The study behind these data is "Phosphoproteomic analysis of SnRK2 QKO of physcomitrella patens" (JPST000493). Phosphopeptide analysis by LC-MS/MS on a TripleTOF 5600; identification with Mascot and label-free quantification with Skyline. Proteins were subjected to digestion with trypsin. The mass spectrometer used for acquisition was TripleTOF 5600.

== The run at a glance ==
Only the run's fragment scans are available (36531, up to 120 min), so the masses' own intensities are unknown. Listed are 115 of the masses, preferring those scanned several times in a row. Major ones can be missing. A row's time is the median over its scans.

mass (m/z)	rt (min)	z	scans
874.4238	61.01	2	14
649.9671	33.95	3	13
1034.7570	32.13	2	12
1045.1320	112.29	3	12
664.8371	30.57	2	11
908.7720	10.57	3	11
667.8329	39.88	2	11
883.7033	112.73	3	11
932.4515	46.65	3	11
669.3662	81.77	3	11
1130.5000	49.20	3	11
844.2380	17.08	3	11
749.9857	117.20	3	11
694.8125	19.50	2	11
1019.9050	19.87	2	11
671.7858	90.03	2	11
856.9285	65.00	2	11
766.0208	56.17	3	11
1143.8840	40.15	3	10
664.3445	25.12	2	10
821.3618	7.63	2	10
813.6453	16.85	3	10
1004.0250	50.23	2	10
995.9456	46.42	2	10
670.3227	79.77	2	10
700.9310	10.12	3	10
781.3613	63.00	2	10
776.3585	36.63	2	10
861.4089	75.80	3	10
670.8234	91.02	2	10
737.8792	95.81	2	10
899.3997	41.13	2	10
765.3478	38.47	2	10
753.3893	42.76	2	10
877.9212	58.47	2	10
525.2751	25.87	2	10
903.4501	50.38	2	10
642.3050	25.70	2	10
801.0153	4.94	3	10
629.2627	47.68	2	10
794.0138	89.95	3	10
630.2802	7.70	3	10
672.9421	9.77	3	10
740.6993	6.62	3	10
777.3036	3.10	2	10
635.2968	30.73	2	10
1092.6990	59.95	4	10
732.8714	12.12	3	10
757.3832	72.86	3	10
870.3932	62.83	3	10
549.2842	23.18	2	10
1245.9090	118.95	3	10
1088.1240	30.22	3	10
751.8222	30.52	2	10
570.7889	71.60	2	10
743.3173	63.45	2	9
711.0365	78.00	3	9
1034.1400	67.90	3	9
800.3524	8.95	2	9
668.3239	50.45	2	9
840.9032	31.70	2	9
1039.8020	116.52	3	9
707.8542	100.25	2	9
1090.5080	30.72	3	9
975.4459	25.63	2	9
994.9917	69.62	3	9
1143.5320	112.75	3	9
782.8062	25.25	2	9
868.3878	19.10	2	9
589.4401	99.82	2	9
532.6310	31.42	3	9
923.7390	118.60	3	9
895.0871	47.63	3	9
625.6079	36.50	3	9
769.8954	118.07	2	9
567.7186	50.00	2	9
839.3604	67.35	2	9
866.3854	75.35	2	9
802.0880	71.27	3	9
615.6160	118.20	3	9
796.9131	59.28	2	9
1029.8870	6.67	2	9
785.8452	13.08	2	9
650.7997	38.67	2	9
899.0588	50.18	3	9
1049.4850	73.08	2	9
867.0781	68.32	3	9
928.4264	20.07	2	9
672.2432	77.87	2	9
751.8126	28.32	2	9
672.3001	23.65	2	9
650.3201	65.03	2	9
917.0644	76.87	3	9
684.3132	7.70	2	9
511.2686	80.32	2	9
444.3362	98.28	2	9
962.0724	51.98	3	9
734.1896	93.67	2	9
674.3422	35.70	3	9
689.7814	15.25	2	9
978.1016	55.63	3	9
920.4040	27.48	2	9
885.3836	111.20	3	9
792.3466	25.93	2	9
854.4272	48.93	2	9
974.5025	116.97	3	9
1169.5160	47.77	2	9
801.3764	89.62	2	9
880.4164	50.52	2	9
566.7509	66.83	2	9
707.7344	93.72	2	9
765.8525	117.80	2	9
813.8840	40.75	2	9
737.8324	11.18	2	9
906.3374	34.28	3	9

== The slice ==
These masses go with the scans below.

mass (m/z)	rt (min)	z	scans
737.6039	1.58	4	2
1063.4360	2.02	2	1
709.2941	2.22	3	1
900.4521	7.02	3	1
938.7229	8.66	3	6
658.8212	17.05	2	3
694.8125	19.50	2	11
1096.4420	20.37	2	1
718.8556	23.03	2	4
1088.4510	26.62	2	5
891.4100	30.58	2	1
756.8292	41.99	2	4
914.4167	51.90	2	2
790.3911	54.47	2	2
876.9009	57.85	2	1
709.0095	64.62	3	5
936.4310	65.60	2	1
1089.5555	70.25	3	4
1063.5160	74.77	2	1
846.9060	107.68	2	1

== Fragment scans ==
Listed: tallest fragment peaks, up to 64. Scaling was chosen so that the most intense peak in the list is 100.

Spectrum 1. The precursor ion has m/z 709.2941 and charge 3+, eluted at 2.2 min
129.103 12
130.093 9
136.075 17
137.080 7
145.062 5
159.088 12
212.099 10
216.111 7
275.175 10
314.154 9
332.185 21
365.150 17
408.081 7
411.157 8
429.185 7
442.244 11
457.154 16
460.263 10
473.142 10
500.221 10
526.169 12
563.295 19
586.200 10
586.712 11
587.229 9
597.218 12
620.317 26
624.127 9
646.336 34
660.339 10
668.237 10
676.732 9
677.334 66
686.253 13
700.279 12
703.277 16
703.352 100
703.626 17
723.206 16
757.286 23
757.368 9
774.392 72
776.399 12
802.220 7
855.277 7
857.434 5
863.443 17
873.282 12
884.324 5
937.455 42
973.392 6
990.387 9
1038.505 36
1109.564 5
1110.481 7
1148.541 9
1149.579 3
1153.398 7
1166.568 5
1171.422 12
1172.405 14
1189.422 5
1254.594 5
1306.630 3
Proposed sequence: TS[+79.9663]SGNM[+15.9949]GAASGATYAGWQGQK, 40%; else TSS[+79.9663]GNM[+15.9949]GAASGATYAGWQGQK, 30%; else T[+79.9663]SSGNM[+15.9949]GAASGATYAGWQGQK, 20%
Positional isomers that this scan does not fully resolve.
What each peak is, assuming the first: 703.352 -> y_6 | 774.392 -> y_7 | 937.455 -> y_8 | 1038.505 -> y_9 | 646.336 -> y_5 | 136.075 -> imm(Y) | 703.626 -> p-NH3+++ | 1172.405 -> b_13-NH3 | 129.103 -> y_1-H2O | 873.282 -> b_9 | 1171.422 -> b_13-H2O | 442.244 -> y_4-H2O | 275.175 -> y_2 | 757.368 -> y_7-NH3 | 990.387 -> b_12-H3PO4 | 1148.541 -> y_11-H2O | 855.277 -> b_9-H2O | 145.062 -> SG internal | 1166.568 -> y_11 | 1189.422 -> b_13 | 1306.630 -> y_13-H2O

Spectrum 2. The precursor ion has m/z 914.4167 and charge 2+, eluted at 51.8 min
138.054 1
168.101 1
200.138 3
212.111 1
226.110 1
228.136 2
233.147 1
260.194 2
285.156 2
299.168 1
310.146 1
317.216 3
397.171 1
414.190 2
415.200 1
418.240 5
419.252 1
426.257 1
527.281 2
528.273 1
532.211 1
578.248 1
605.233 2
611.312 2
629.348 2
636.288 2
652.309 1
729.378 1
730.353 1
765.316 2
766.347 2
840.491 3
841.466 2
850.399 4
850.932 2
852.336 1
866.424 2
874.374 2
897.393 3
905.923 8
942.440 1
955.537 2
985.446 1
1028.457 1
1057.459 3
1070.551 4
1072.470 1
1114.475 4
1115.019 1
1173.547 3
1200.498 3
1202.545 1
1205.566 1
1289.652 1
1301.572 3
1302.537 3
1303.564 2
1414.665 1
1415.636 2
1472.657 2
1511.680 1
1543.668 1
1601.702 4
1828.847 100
Proposed sequence: NIGEITSGGFSPC[+305.0682]LK, 25%
What each peak is: 1301.572 -> y_10 | 1200.498 -> y_9 | 200.138 -> a_2 | 765.316 -> y_4 | 611.312 -> b_6-NH3 | 228.136 -> b_2 | 285.156 -> b_3 | 260.194 -> y_2 | 527.281 -> b_5 | 397.171 -> b_4-NH3 | 1543.668 -> y_12

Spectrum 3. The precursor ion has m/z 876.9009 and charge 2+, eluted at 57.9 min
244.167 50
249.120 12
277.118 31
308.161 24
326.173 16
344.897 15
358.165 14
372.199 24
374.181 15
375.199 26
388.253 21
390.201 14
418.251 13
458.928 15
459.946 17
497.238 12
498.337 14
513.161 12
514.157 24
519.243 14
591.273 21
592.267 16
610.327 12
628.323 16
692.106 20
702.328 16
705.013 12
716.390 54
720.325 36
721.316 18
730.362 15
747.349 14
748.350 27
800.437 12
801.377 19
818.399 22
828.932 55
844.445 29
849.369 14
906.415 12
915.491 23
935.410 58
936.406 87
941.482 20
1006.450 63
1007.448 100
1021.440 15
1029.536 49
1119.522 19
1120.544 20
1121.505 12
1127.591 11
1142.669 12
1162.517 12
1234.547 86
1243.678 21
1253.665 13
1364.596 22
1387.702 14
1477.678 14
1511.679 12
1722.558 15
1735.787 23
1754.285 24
Proposed sequence: EFLEDIASQESEAER, 99%
What each peak is: 1234.547 -> y_11 | 1006.450 -> y_9 | 935.410 -> y_8 | 720.325 -> y_6 | 277.118 -> b_2 | 375.199 -> y_3 | 372.199 -> b_3-H2O | 818.399 -> b_7 | 591.273 -> y_5 | 1119.522 -> y_10 | 390.201 -> b_3 | 747.349 -> b_6 | 358.165 -> y_3-NH3 | 519.243 -> b_4 | 1162.517 -> b_10 | 249.120 -> a_2

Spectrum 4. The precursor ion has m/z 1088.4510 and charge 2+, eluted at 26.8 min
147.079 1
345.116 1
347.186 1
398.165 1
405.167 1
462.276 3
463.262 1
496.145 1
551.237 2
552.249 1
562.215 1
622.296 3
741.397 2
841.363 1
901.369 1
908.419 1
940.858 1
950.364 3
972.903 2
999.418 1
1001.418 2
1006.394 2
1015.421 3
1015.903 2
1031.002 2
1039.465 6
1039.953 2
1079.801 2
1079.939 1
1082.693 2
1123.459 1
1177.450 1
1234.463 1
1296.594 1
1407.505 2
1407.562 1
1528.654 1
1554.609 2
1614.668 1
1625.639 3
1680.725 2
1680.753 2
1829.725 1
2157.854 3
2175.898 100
Proposed sequence: SSGPS[+79.9663]PPRSEDTEFAGM[+15.9949]SLQ, 65%
What each peak is: 2175.898 -> p | 1039.465 -> p-H3PO4++ | 1625.639 -> b_15 | 1015.421 -> b_19++ | 622.296 -> y_6 | 950.364 -> b_18-NH3++ | 1001.418 -> y_18++ | 1006.394 -> b_19-H2O++ | 1554.609 -> b_14 | 972.903 -> y_17++ | 1680.753 -> y_15 | 1079.939 -> p-NH3++ | 1407.562 -> b_13 | 147.079 -> y_1 | 347.186 -> y_3 | 398.165 -> b_5-H3PO4 | 496.145 -> b_5 | 1177.450 -> b_11 | 1829.725 -> b_17

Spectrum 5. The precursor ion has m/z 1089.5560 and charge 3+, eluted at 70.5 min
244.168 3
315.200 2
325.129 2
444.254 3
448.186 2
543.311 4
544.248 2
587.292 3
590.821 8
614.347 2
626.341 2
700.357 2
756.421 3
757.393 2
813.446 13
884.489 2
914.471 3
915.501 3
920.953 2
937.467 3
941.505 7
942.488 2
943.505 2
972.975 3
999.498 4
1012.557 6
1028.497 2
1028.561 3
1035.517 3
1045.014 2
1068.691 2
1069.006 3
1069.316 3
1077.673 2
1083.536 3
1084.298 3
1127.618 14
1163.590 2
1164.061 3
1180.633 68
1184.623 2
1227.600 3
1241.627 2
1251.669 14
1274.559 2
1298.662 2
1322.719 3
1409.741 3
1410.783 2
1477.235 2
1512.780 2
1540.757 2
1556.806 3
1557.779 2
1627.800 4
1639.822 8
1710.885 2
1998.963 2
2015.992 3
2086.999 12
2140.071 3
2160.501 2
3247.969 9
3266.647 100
Proposed sequence: RSVEDLITNVGGGGGGAVAM[+15.9949]SAAPAAGGAAAAVEAPK, 99%
What each peak is: 3266.647 -> p | 1180.633 -> y_14 | 1251.669 -> y_15 | 1127.618 -> b_10 | 813.446 -> b_7 | 2086.999 -> b_23 | 590.821 -> y_14++ | 1639.822 -> b_18 | 941.505 -> y_11 | 1012.557 -> y_12 | 543.311 -> y_5 | 999.498 -> b_22-H2O++ | 1627.800 -> y_19 | 1035.517 -> b_23-NH3++ | 244.168 -> y_2 | 1322.719 -> y_16 | 2015.992 -> b_22 | 1409.741 -> y_17 | 756.421 -> y_8 | 2140.071 -> y_27 | 972.975 -> b_21++ | 1083.536 -> p-H2O+++ | 1227.600 -> y_30++ | 1710.885 -> b_19 | 1540.757 -> b_17 | 614.347 -> y_6 | 700.357 -> b_6 | 1998.963 -> b_22-NH3 | 315.200 -> y_3 | 1184.623 -> b_11 | 884.489 -> y_10 | 1163.590 -> b_26++ | 1298.662 -> b_13 | 626.341 -> y_15++ | 1241.627 -> b_12 | 1512.780 -> a_17 | 920.953 -> b_20-NH3++

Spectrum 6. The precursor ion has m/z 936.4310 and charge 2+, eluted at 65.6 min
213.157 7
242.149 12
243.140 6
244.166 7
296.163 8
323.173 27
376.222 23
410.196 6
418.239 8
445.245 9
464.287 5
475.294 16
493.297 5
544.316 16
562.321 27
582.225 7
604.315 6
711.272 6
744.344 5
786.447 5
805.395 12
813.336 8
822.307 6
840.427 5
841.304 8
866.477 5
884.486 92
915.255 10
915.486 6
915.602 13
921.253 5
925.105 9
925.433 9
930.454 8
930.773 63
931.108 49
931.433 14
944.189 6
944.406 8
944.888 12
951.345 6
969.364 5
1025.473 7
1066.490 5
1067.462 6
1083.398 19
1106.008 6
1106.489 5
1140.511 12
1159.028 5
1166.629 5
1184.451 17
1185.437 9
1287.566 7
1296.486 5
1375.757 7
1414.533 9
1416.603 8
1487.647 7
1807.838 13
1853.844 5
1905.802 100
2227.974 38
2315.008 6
Proposed sequence: ELAAAEFDGYSDDELVK, 90%
What each peak is: 805.395 -> y_7 | 1140.511 -> y_10 | 1416.603 -> y_12 | 296.163 -> b_3-H2O | 1487.647 -> y_13 | 1025.473 -> y_9 | 1287.566 -> y_11 | 1067.462 -> b_10

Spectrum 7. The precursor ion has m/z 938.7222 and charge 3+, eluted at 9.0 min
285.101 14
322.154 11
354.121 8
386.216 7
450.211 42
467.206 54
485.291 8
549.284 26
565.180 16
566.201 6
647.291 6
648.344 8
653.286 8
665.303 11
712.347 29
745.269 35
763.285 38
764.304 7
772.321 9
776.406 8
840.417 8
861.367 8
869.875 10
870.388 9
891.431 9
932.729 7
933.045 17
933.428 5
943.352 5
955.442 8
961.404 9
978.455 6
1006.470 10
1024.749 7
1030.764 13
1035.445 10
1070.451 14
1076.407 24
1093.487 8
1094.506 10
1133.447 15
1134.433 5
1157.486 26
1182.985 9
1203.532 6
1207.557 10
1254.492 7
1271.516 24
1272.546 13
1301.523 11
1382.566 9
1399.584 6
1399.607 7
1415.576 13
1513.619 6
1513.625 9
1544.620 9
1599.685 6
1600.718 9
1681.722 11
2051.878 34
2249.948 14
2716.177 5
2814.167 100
Proposed sequence: HM[+15.9949]S[+79.9663]LPTPTDGPANQNSDDQYVQM[+15.9949]R, 98%
What each peak is: 467.206 -> b_4-H3PO4 | 450.211 -> y_3 | 763.285 -> b_6 | 745.269 -> b_6-H2O | 2051.878 -> y_18 | 712.347 -> y_5 | 549.284 -> y_4 | 1157.486 -> y_9 | 1271.516 -> y_10 | 1076.407 -> b_9 | 933.045 -> p-NH3+++ | 565.180 -> b_4 | 1133.447 -> b_10 | 1070.451 -> y_8 | 285.101 -> b_2 | 2249.948 -> y_20 | 1415.576 -> b_13 | 665.303 -> b_6-H3PO4 | 1681.722 -> y_14 | 1301.523 -> b_12 | 322.154 -> y_2 | 1035.445 -> b_10-H3PO4 | 869.875 -> y_15++ | 891.431 -> y_7-CH4SO | 1513.625 -> y_12 | 1182.985 -> b_21++ | 961.404 -> b_8 | 772.321 -> b_14++ | 1382.566 -> y_11-NH3 | 648.344 -> y_5-CH4SO | 955.442 -> y_7 | 1093.487 -> y_9-CH4SO | 861.367 -> y_15-NH3++ | 840.417 -> y_6 | 776.406 -> y_6-CH4SO | 354.121 -> b_3-H3PO4 | 386.216 -> y_3-CH4SO | 932.729 -> p-H2O+++ | 1254.492 -> y_10-NH3 | 1399.584 -> y_11 | 1203.532 -> b_12-H3PO4

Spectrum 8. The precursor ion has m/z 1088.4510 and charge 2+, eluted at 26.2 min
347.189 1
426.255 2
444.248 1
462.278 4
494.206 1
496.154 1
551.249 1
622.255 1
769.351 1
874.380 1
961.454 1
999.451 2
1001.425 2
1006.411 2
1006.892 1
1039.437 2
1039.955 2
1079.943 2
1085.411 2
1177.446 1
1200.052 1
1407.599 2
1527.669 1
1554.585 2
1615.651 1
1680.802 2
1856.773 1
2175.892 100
Proposed sequence: SSGPS[+79.9663]PPRSEDTEFAGM[+15.9949]SLQ, 60%; else SSGPSPPRS[+79.9663]EDTEFAGM[+15.9949]SLQ, 15%; else S[+79.9663]SGPSPPRSEDTEFAGM[+15.9949]SLQ, 5%; else SS[+79.9663]GPSPPRSEDTEFAGM[+15.9949]SLQ, 5%
Positional isomers that this scan does not fully resolve.
What each peak is, assuming the first: 2175.892 -> p | 999.451 -> y_9 | 1001.425 -> y_18++ | 1006.411 -> b_19-H2O++ | 1079.943 -> p-NH3++ | 1554.585 -> b_14 | 1177.446 -> b_11 | 347.189 -> y_3 | 551.249 -> y_5 | 769.351 -> y_7 | 1006.892 -> b_19-NH3++ | 1527.669 -> b_15-H3PO4

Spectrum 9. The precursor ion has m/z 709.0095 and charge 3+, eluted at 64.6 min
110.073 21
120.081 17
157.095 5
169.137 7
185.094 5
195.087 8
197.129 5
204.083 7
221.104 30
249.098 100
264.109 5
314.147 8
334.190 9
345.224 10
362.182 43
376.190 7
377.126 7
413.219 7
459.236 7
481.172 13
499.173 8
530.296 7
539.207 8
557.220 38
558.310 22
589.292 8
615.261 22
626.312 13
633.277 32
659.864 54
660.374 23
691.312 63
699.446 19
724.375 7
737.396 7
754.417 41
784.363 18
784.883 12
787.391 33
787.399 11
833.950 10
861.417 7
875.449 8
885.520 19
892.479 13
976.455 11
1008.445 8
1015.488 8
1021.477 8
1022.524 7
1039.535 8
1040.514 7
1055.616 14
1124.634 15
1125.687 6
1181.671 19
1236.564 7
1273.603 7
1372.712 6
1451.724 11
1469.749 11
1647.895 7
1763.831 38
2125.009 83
Proposed sequence: [-17.0265]-QHLPVPSFVESS[+79.9663]PPRQEK, 80%; else [-17.0265]-QHLPVPSFVES[+79.9663]SPPRQEK, 20%
Positional isomers that this scan does not fully resolve.
What each peak is, assuming the first: 249.098 -> b_2 | 2125.009 -> p | 362.182 -> b_3 | 754.417 -> y_6 | 1763.831 -> y_15 | 221.104 -> a_2 | 558.310 -> b_5 | 110.073 -> imm(H) | 784.363 -> y_13++ | 120.081 -> imm(F) | 626.312 -> y_16+++ | 1469.749 -> y_13-H3PO4 | 334.190 -> a_3 | 1039.535 -> y_9-H3PO4 | 1008.445 -> y_8 | 459.236 -> b_4 | 724.375 -> b_7-H2O | 737.396 -> y_6-NH3 | 861.417 -> b_15++ | 1236.564 -> y_10 | 1273.603 -> b_12-H3PO4 | 1372.712 -> y_12-H3PO4

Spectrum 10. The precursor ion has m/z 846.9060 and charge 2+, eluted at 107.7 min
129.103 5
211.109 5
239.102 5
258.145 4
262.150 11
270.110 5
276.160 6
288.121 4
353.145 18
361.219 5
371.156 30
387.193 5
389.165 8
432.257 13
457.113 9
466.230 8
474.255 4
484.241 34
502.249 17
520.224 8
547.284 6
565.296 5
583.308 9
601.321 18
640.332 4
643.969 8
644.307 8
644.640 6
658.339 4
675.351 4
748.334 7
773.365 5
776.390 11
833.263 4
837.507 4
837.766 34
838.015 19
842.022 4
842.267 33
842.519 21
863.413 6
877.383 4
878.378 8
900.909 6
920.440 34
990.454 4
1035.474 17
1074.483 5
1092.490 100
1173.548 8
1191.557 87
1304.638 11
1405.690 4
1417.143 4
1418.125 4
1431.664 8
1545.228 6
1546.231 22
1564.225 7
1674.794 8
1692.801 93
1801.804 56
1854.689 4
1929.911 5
Proposed sequence: DATTIVGDGSTQDAVSR, 99%
What each peak is: 1092.490 -> y_11 | 1692.801 -> p | 1191.557 -> y_12 | 484.241 -> b_5-H2O | 920.440 -> y_9 | 371.156 -> b_4-H2O | 601.321 -> b_6 | 1035.474 -> y_10 | 502.249 -> b_5 | 432.257 -> y_4 | 262.150 -> y_2 | 1304.638 -> y_13 | 776.390 -> y_7 | 583.308 -> b_6-H2O | 644.307 -> y_13-NH3++ | 1431.664 -> b_15 | 389.165 -> b_4 | 1173.548 -> y_12-H2O | 863.413 -> y_8 | 547.284 -> y_5 | 773.365 -> b_8 | 270.110 -> b_3-H2O | 1074.483 -> y_11-H2O | 361.219 -> y_3 | 258.145 -> AVS internal | 658.339 -> b_7 | 474.255 -> a_5 | 640.332 -> b_7-H2O | 1405.690 -> y_14 | 675.351 -> y_6 | 288.121 -> b_3

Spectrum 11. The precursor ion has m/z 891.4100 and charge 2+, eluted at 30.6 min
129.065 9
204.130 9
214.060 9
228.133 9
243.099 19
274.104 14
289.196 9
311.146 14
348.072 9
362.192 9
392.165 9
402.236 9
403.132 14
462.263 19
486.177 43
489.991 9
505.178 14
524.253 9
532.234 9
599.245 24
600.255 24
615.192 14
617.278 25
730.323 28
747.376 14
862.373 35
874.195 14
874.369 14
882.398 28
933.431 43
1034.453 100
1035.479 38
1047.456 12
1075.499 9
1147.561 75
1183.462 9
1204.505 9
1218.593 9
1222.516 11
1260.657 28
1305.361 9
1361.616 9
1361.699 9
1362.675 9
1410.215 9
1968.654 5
Proposed sequence: ESGM[+15.9949]TIITADDLDDAAK, 90%
What each peak is: 1034.453 -> y_10 | 1147.561 -> y_11 | 933.431 -> y_9 | 1035.479 -> b_10 | 862.373 -> y_8 | 882.398 -> p-H2O++ | 1260.657 -> y_12 | 730.323 -> y_7-NH3 | 617.278 -> b_6-H2O | 274.104 -> b_3 | 403.132 -> b_4-H2O | 289.196 -> y_3 | 1361.699 -> y_13

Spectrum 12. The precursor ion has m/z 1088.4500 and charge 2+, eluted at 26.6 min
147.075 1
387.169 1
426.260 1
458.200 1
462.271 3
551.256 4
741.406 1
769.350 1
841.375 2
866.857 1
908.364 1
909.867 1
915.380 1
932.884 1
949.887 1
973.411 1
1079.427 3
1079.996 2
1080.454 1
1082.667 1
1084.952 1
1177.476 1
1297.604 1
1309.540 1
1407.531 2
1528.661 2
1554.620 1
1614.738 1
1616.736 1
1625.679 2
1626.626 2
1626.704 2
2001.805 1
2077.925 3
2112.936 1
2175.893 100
Proposed sequence: SSGPS[+79.9663]PPRSEDTEFAGM[+15.9949]SLQ, 30%; else SSGPSPPRSEDT[+79.9663]EFAGM[+15.9949]SLQ, 10%; else SSGPSPPRS[+79.9663]EDTEFAGM[+15.9949]SLQ, 10%; else S[+79.9663]SGPSPPRSEDTEFAGM[+15.9949]SLQ, 5%
Positional isomers that this scan does not fully resolve.
What each peak is, assuming the first: 551.256 -> y_5 | 1079.427 -> p-H2O++ | 1407.531 -> b_13 | 1625.679 -> b_15 | 147.075 -> y_1 | 915.380 -> b_9-H2O | 1554.620 -> b_14 | 2001.805 -> y_18 | 1309.540 -> b_13-H3PO4 | 769.350 -> y_7 | 909.867 -> b_18-H3PO4++ | 1616.736 -> y_15-CH4SO

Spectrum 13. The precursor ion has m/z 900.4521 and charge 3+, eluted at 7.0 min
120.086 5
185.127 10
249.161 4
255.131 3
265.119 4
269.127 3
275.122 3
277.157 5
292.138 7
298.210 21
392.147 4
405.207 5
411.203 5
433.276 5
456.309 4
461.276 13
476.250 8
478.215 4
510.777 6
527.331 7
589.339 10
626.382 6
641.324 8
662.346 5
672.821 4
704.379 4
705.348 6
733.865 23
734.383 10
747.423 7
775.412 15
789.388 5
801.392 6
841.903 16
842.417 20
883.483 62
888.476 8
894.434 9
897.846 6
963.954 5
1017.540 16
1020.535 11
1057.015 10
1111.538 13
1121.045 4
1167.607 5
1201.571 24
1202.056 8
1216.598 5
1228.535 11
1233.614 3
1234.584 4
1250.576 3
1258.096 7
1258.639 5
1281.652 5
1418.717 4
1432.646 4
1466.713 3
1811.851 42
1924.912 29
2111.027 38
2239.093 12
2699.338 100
Proposed sequence: AIIYQWIESEGQNFHPC[+57.0215]VGPVVR, 99%
What each peak is: 2699.338 -> p | 883.483 -> y_8 | 1811.851 -> y_16 | 2111.027 -> y_18 | 1924.912 -> y_17 | 1201.571 -> y_20++ | 733.865 -> y_13++ | 298.210 -> b_3 | 1017.540 -> b_8 | 841.903 -> y_15++ | 775.412 -> b_6 | 461.276 -> b_4 | 1111.538 -> y_19-NH3++ | 2239.093 -> y_19 | 1020.535 -> y_9 | 589.339 -> b_5 | 185.127 -> b_2 | 894.434 -> p-H2O+++ | 641.324 -> y_11++ | 747.423 -> a_6 | 527.331 -> y_5 | 1258.096 -> y_21++ | 510.777 -> y_9++ | 705.348 -> y_12++ | 1167.607 -> y_10 | 789.388 -> y_14-H2O++ | 1216.598 -> b_10-NH3 | 1281.652 -> y_11 | 1418.717 -> b_12 | 1466.713 -> y_13 | 1233.614 -> b_10

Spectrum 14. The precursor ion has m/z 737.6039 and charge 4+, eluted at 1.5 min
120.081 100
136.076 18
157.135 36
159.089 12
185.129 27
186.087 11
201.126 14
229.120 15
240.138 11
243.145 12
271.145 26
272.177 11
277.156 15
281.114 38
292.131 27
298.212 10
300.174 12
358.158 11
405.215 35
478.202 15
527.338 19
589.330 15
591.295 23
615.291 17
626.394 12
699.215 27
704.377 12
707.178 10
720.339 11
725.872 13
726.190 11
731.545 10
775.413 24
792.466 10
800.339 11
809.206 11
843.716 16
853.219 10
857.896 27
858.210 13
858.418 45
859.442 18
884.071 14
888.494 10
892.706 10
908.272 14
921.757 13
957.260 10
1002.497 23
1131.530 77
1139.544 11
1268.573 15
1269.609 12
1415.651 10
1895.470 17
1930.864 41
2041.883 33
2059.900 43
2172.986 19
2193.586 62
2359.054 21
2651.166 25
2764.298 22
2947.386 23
Compared with scan 13, the neutral mass is about 248.05 Da heavier. Recurring here: scan 13's b_2, b_3, b_5, b_6 and y_5. Moved by the same mass, divided by the ion's charge: scan 13's y_8 to 1131.530, y_9 to 1268.573, y_10 to 1415.651, y_13++ to 857.896, y_16 to 2059.900.
Proposed sequence: AIIYQWIESEGQNFHPC[+305.0682]VGPVVR, 90%
What each peak is: 120.081 -> imm(F) | 1131.530 -> y_8 | 2059.900 -> y_16 | 1930.864 -> y_15 | 157.135 -> a_2 | 405.215 -> IYQ internal | 2041.883 -> y_16-H2O | 185.129 -> b_2 | 857.896 -> y_13++ | 292.131 -> YQ internal | 775.413 -> b_6 | 591.295 -> IYQW internal | 2947.386 -> p | 2359.054 -> y_18 | 2172.986 -> y_17 | 527.338 -> y_5 | 136.076 -> imm(Y) | 615.291 -> y_14+++ | 589.330 -> b_5 | 277.156 -> IY internal | 1268.573 -> y_9 | 884.071 -> y_20+++ | 921.757 -> y_21+++ | 626.394 -> y_6 | 159.089 -> imm(W) | 186.087 -> GQ internal | 1415.651 -> y_10 | 888.494 -> b_7 | 298.212 -> b_3

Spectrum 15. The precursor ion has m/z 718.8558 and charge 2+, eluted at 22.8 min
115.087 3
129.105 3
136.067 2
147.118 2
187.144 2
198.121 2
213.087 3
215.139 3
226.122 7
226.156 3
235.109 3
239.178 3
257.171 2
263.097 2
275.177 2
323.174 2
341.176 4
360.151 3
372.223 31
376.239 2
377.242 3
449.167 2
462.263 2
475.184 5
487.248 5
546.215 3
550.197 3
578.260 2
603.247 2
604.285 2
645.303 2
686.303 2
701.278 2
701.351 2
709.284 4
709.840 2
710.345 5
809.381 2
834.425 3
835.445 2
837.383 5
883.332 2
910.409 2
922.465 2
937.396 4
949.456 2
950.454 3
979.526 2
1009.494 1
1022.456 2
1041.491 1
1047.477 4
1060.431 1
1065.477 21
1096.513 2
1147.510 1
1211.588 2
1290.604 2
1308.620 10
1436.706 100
Proposed sequence: KPDFDAYIDPQK, 99%
What each peak is: 372.223 -> y_3 | 1065.477 -> b_9 | 1308.620 -> y_11 | 837.383 -> b_7 | 710.345 -> p-NH3++ | 487.248 -> y_4 | 1047.477 -> b_9-H2O | 341.176 -> b_3 | 360.151 -> PDF internal | 834.425 -> y_7 | 226.156 -> b_2 | 950.454 -> b_8 | 546.215 -> PDFDA internal | 709.840 -> p-H2O++ | 809.381 -> a_7 | 275.177 -> y_2 | 1290.604 -> b_11 | 323.174 -> b_3-H2O | 922.465 -> a_8 | 949.456 -> y_8 | 449.167 -> DFDA internal | 1096.513 -> y_9

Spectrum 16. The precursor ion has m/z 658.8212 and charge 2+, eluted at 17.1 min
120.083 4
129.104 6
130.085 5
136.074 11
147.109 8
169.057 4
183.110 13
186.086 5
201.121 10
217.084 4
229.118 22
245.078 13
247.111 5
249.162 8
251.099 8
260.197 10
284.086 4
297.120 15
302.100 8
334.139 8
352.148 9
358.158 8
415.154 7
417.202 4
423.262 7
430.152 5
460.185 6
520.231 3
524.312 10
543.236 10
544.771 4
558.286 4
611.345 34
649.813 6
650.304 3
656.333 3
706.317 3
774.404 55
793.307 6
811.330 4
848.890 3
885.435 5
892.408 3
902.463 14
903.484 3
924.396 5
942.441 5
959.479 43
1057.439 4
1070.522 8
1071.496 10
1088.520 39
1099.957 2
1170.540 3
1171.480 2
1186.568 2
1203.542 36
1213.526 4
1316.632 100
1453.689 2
Proposed sequence: LDEGQYSTYIK, 99%
What each peak is: 1316.632 -> p | 774.404 -> y_6 | 959.479 -> y_8 | 1088.520 -> y_9 | 1203.542 -> y_10 | 611.345 -> y_5 | 229.118 -> b_2 | 902.463 -> y_7 | 245.078 -> DE internal | 136.074 -> imm(Y) | 1071.496 -> y_9-NH3 | 201.121 -> a_2 | 543.236 -> b_5 | 524.312 -> y_4 | 260.197 -> y_2 | 352.148 -> YST internal | 302.100 -> DEG internal | 358.158 -> b_3 | 334.139 -> YST-H2O internal | 1070.522 -> y_9-H2O | 423.262 -> y_3 | 129.104 -> y_1-H2O | 649.813 -> p-H2O++ | 942.441 -> y_8-NH3 | 130.085 -> y_1-NH3 | 186.086 -> GQ internal | 885.435 -> y_7-NH3 | 217.084 -> DE-CO internal | 284.086 -> DEG-H2O internal | 544.771 -> y_9++ | 1057.439 -> b_9 | 650.304 -> p-NH3++ | 706.317 -> b_6 | 1170.540 -> b_10

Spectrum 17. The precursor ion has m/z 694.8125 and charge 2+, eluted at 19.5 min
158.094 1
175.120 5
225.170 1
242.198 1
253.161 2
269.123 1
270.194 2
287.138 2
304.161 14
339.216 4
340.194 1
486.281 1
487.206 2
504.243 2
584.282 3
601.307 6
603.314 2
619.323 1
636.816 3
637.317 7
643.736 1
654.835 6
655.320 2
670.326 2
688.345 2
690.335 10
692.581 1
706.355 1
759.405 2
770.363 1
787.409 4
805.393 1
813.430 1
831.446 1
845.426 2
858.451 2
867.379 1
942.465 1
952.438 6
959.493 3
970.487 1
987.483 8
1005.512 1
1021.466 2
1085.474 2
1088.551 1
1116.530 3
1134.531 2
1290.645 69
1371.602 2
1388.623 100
Proposed sequence: RLS[+79.9663]FDSVAEER, 99%
What each peak is: 1388.623 -> p | 304.161 -> y_2 | 690.335 -> y_6 | 987.483 -> b_9-H3PO4 | 952.438 -> y_8 | 601.307 -> b_5-H3PO4 | 175.120 -> y_1 | 787.409 -> b_7-H3PO4 | 339.216 -> b_3-H3PO4 | 1116.530 -> b_10-H3PO4 | 858.451 -> b_8-H3PO4 | 1134.531 -> y_10-H3PO4 | 1021.466 -> y_9-H3PO4 | 287.138 -> y_2-NH3 | 504.243 -> y_4 | 603.314 -> y_5 | 688.345 -> b_6-H3PO4 | 270.194 -> b_2 | 1085.474 -> b_9 | 253.161 -> b_2-NH3 | 867.379 -> b_7-H2O | 486.281 -> b_4-H3PO4 | 158.094 -> y_1-NH3 | 242.198 -> a_2

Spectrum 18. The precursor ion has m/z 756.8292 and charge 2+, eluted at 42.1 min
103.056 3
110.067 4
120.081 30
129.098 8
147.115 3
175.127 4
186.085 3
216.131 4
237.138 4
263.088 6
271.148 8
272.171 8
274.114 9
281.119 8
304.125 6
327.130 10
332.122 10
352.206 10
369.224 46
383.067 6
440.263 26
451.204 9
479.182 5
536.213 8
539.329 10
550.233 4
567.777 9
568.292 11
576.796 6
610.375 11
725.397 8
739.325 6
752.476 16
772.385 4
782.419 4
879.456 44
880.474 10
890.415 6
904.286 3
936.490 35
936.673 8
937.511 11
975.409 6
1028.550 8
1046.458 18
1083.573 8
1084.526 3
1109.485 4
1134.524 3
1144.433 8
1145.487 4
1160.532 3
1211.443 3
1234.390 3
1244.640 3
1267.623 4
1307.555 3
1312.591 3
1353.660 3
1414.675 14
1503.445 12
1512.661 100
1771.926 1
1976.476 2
Proposed sequence: FDS[+79.9663]FGPGDAVAPPR, 99%
What each peak is: 1512.661 -> p | 369.224 -> y_3 | 879.456 -> y_9 | 936.490 -> y_10 | 120.081 -> imm(F) | 440.263 -> y_4 | 1046.458 -> b_11-H3PO4 | 610.375 -> y_6 | 327.130 -> GPGD internal | 539.329 -> y_5 | 332.122 -> b_3-H3PO4 | 536.213 -> b_5-H3PO4 | 725.397 -> y_7 | 272.171 -> y_2 | 1083.573 -> y_11 | 1144.433 -> b_11 | 576.796 -> y_12-H3PO4++ | 975.409 -> b_10-H3PO4 | 782.419 -> y_8 | 1267.623 -> y_13-H3PO4

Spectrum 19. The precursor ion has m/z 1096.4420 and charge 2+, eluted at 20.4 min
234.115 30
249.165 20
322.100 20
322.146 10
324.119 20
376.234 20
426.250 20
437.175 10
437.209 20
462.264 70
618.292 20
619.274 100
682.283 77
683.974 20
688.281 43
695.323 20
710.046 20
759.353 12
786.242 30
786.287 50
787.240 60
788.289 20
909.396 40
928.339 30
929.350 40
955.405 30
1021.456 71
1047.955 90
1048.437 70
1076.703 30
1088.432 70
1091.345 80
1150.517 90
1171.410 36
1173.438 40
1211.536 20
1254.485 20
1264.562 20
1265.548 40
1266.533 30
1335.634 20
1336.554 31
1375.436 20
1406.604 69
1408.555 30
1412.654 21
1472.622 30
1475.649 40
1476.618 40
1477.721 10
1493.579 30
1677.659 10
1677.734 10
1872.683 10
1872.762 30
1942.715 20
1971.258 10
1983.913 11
Proposed sequence: YLEM[+15.9949]EPEIQDAAS[+79.9663]PSNSSQ, 70%; else YLEM[+15.9949]EPEIQDAASPSNS[+79.9663]SQ, 15%; else YLEM[+15.9949]EPEIQDAASPSNSS[+79.9663]Q, 5%
Positional isomers that this scan does not fully resolve.
What each peak is, assuming the first: 619.274 -> y_6 | 682.283 -> b_5 | 1021.456 -> b_8 | 1406.604 -> b_12 | 688.281 -> y_7-H3PO4 | 1475.649 -> b_13-H3PO4 | 1171.410 -> y_11 | 928.339 -> y_9 | 1493.579 -> y_14-NH3 | 1412.654 -> y_14-H3PO4 | 1264.562 -> b_10

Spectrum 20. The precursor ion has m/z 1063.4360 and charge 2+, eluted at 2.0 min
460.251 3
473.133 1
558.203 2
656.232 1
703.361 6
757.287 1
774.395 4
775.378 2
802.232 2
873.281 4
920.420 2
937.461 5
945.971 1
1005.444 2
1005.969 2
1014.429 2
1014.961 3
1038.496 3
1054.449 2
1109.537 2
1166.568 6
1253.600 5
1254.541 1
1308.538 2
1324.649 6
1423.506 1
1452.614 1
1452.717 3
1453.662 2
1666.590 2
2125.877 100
Proposed sequence: TSS[+79.9663]GNM[+15.9949]GAASGATYAGWQGQK, 45%; else TS[+79.9663]SGNM[+15.9949]GAASGATYAGWQGQK, 25%; else T[+79.9663]SSGNM[+15.9949]GAASGATYAGWQGQK, 15%
Positional isomers that this scan does not fully resolve.
What each peak is, assuming the first: 2125.877 -> p | 703.361 -> y_6 | 1324.649 -> y_13 | 1166.568 -> y_11 | 937.461 -> y_8 | 1253.600 -> y_12 | 774.395 -> y_7 | 873.281 -> b_9 | 460.251 -> y_4 | 1038.496 -> y_9 | 1109.537 -> y_10 | 802.232 -> b_8 | 920.420 -> y_8-NH3 | 1014.429 -> p-H3PO4++ | 1054.449 -> p-H2O++ | 1666.590 -> b_17 | 1423.506 -> b_15

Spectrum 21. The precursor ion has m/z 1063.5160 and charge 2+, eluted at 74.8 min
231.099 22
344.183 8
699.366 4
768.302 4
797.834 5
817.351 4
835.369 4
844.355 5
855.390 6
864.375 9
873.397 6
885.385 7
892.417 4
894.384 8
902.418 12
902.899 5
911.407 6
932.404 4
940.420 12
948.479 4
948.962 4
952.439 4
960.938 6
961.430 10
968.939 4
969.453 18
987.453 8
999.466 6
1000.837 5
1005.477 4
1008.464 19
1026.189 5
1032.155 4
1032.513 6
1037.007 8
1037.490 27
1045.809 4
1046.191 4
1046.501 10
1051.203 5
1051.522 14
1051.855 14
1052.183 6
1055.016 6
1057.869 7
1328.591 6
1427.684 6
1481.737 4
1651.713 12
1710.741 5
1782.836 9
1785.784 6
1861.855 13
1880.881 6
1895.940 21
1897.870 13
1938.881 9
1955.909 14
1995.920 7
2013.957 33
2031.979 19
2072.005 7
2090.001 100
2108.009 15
Proposed sequence: DIWPSSDEVAEVVANAVLPD, 40%
What each peak is: 231.099 -> y_2 | 1895.940 -> b_18 | 1782.836 -> b_17 | 344.183 -> y_3 | 1427.684 -> b_13 | 1055.016 -> p-NH3++ | 1328.591 -> b_12 | 1880.881 -> y_18-NH3 | 699.366 -> y_7

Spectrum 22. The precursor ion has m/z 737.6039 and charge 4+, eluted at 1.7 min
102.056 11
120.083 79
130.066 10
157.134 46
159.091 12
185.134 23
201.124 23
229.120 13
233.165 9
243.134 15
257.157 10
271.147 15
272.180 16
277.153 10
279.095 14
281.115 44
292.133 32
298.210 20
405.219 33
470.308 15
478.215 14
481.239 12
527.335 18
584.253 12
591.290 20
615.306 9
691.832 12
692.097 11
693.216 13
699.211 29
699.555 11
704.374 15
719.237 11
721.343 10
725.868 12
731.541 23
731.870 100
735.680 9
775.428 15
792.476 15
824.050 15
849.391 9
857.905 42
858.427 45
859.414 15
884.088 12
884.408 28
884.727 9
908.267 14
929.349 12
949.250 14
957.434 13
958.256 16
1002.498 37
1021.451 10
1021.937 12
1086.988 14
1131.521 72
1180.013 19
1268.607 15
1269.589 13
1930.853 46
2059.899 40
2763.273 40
Same precursor as scan 14 and at about the same time. Shared peaks include scan 14's b_3, b_6, y_5, y_8, y_13++, y_15 and y_16.
Proposed sequence: AIIYQWIESEGQNFHPC[+305.0682]VGPVVR, 85%
What each peak is: 120.083 -> imm(F) | 1131.521 -> y_8 | 1930.853 -> y_15 | 157.134 -> a_2 | 857.905 -> y_13++ | 2059.899 -> y_16 | 2763.273 -> y_21 | 591.290 -> IYQW internal | 298.210 -> b_3 | 1180.013 -> y_18++ | 527.335 -> y_5 | 775.428 -> b_6 | 470.308 -> y_4 | 1268.607 -> y_9 | 1086.988 -> y_17++ | 957.434 -> y_15-NH3++ | 159.091 -> imm(W) | 1021.937 -> y_16-NH3++ | 102.056 -> imm(E) | 257.157 -> y_2-NH3 | 1021.451 -> y_16-H2O++ | 849.391 -> y_13-NH3++

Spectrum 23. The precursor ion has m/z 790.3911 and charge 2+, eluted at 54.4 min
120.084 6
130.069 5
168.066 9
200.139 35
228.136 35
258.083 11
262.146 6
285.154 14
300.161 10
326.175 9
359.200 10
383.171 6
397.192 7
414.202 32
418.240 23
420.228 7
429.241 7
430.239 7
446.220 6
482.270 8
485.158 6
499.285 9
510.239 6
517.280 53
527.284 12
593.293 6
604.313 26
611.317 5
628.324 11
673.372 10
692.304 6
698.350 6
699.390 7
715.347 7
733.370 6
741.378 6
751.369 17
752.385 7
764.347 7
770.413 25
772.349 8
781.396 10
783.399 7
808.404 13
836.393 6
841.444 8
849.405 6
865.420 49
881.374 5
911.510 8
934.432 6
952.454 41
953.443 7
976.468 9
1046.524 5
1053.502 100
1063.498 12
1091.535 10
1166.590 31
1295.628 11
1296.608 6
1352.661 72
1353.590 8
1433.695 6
Proposed sequence: NIGEITSGGFSPC[+57.0215]LK, 99%
What each peak is: 1053.502 -> y_10 | 1352.661 -> y_13 | 517.280 -> y_4 | 865.420 -> y_8 | 952.454 -> y_9 | 200.139 -> a_2 | 228.136 -> b_2 | 414.202 -> b_4 | 1166.590 -> y_11 | 604.313 -> y_5 | 751.369 -> y_6 | 285.154 -> b_3 | 808.404 -> y_7 | 1063.498 -> b_11 | 527.284 -> b_5 | 1295.628 -> y_12 | 628.324 -> b_6 | 781.396 -> p-H2O++ | 499.285 -> a_5 | 976.468 -> b_10 | 420.228 -> y_3 | 1433.695 -> b_14 | 733.370 -> y_14++ | 934.432 -> y_9-H2O

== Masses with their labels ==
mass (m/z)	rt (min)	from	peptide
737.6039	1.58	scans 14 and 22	AIIYQWIESEGQNFHPC[+305.0682]VGPVVR
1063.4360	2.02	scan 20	TSS[+79.9663]GNM[+15.9949]GAASGATYAGWQGQK (site uncertain)
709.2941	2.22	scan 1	TS[+79.9663]SGNM[+15.9949]GAASGATYAGWQGQK (site uncertain)
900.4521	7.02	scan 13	AIIYQWIESEGQNFHPC[+57.0215]VGPVVR
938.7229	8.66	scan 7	HM[+15.9949]S[+79.9663]LPTPTDGPANQNSDDQYVQM[+15.9949]R
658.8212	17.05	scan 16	LDEGQYSTYIK
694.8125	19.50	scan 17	RLS[+79.9663]FDSVAEER
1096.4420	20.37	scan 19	YLEM[+15.9949]EPEIQDAAS[+79.9663]PSNSSQ (site uncertain)
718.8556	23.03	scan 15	KPDFDAYIDPQK
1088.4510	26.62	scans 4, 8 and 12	SSGPS[+79.9663]PPRSEDTEFAGM[+15.9949]SLQ (uncertain)
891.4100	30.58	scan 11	ESGM[+15.9949]TIITADDLDDAAK
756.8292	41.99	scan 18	FDS[+79.9663]FGPGDAVAPPR
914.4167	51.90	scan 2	NIGEITSGGFSPC[+305.0682]LK (only a guess)
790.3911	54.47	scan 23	NIGEITSGGFSPC[+57.0215]LK
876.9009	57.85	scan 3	EFLEDIASQESEAER
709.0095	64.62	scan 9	[-17.0265]-QHLPVPSFVESS[+79.9663]PPRQEK (site uncertain)
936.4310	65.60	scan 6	ELAAAEFDGYSDDELVK
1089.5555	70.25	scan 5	RSVEDLITNVGGGGGGAVAM[+15.9949]SAAPAAGGAAAAVEAPK
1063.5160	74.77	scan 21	DIWPSSDEVAEVVANAVLPD (only a guess)
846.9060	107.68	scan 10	DATTIVGDGSTQDAVSR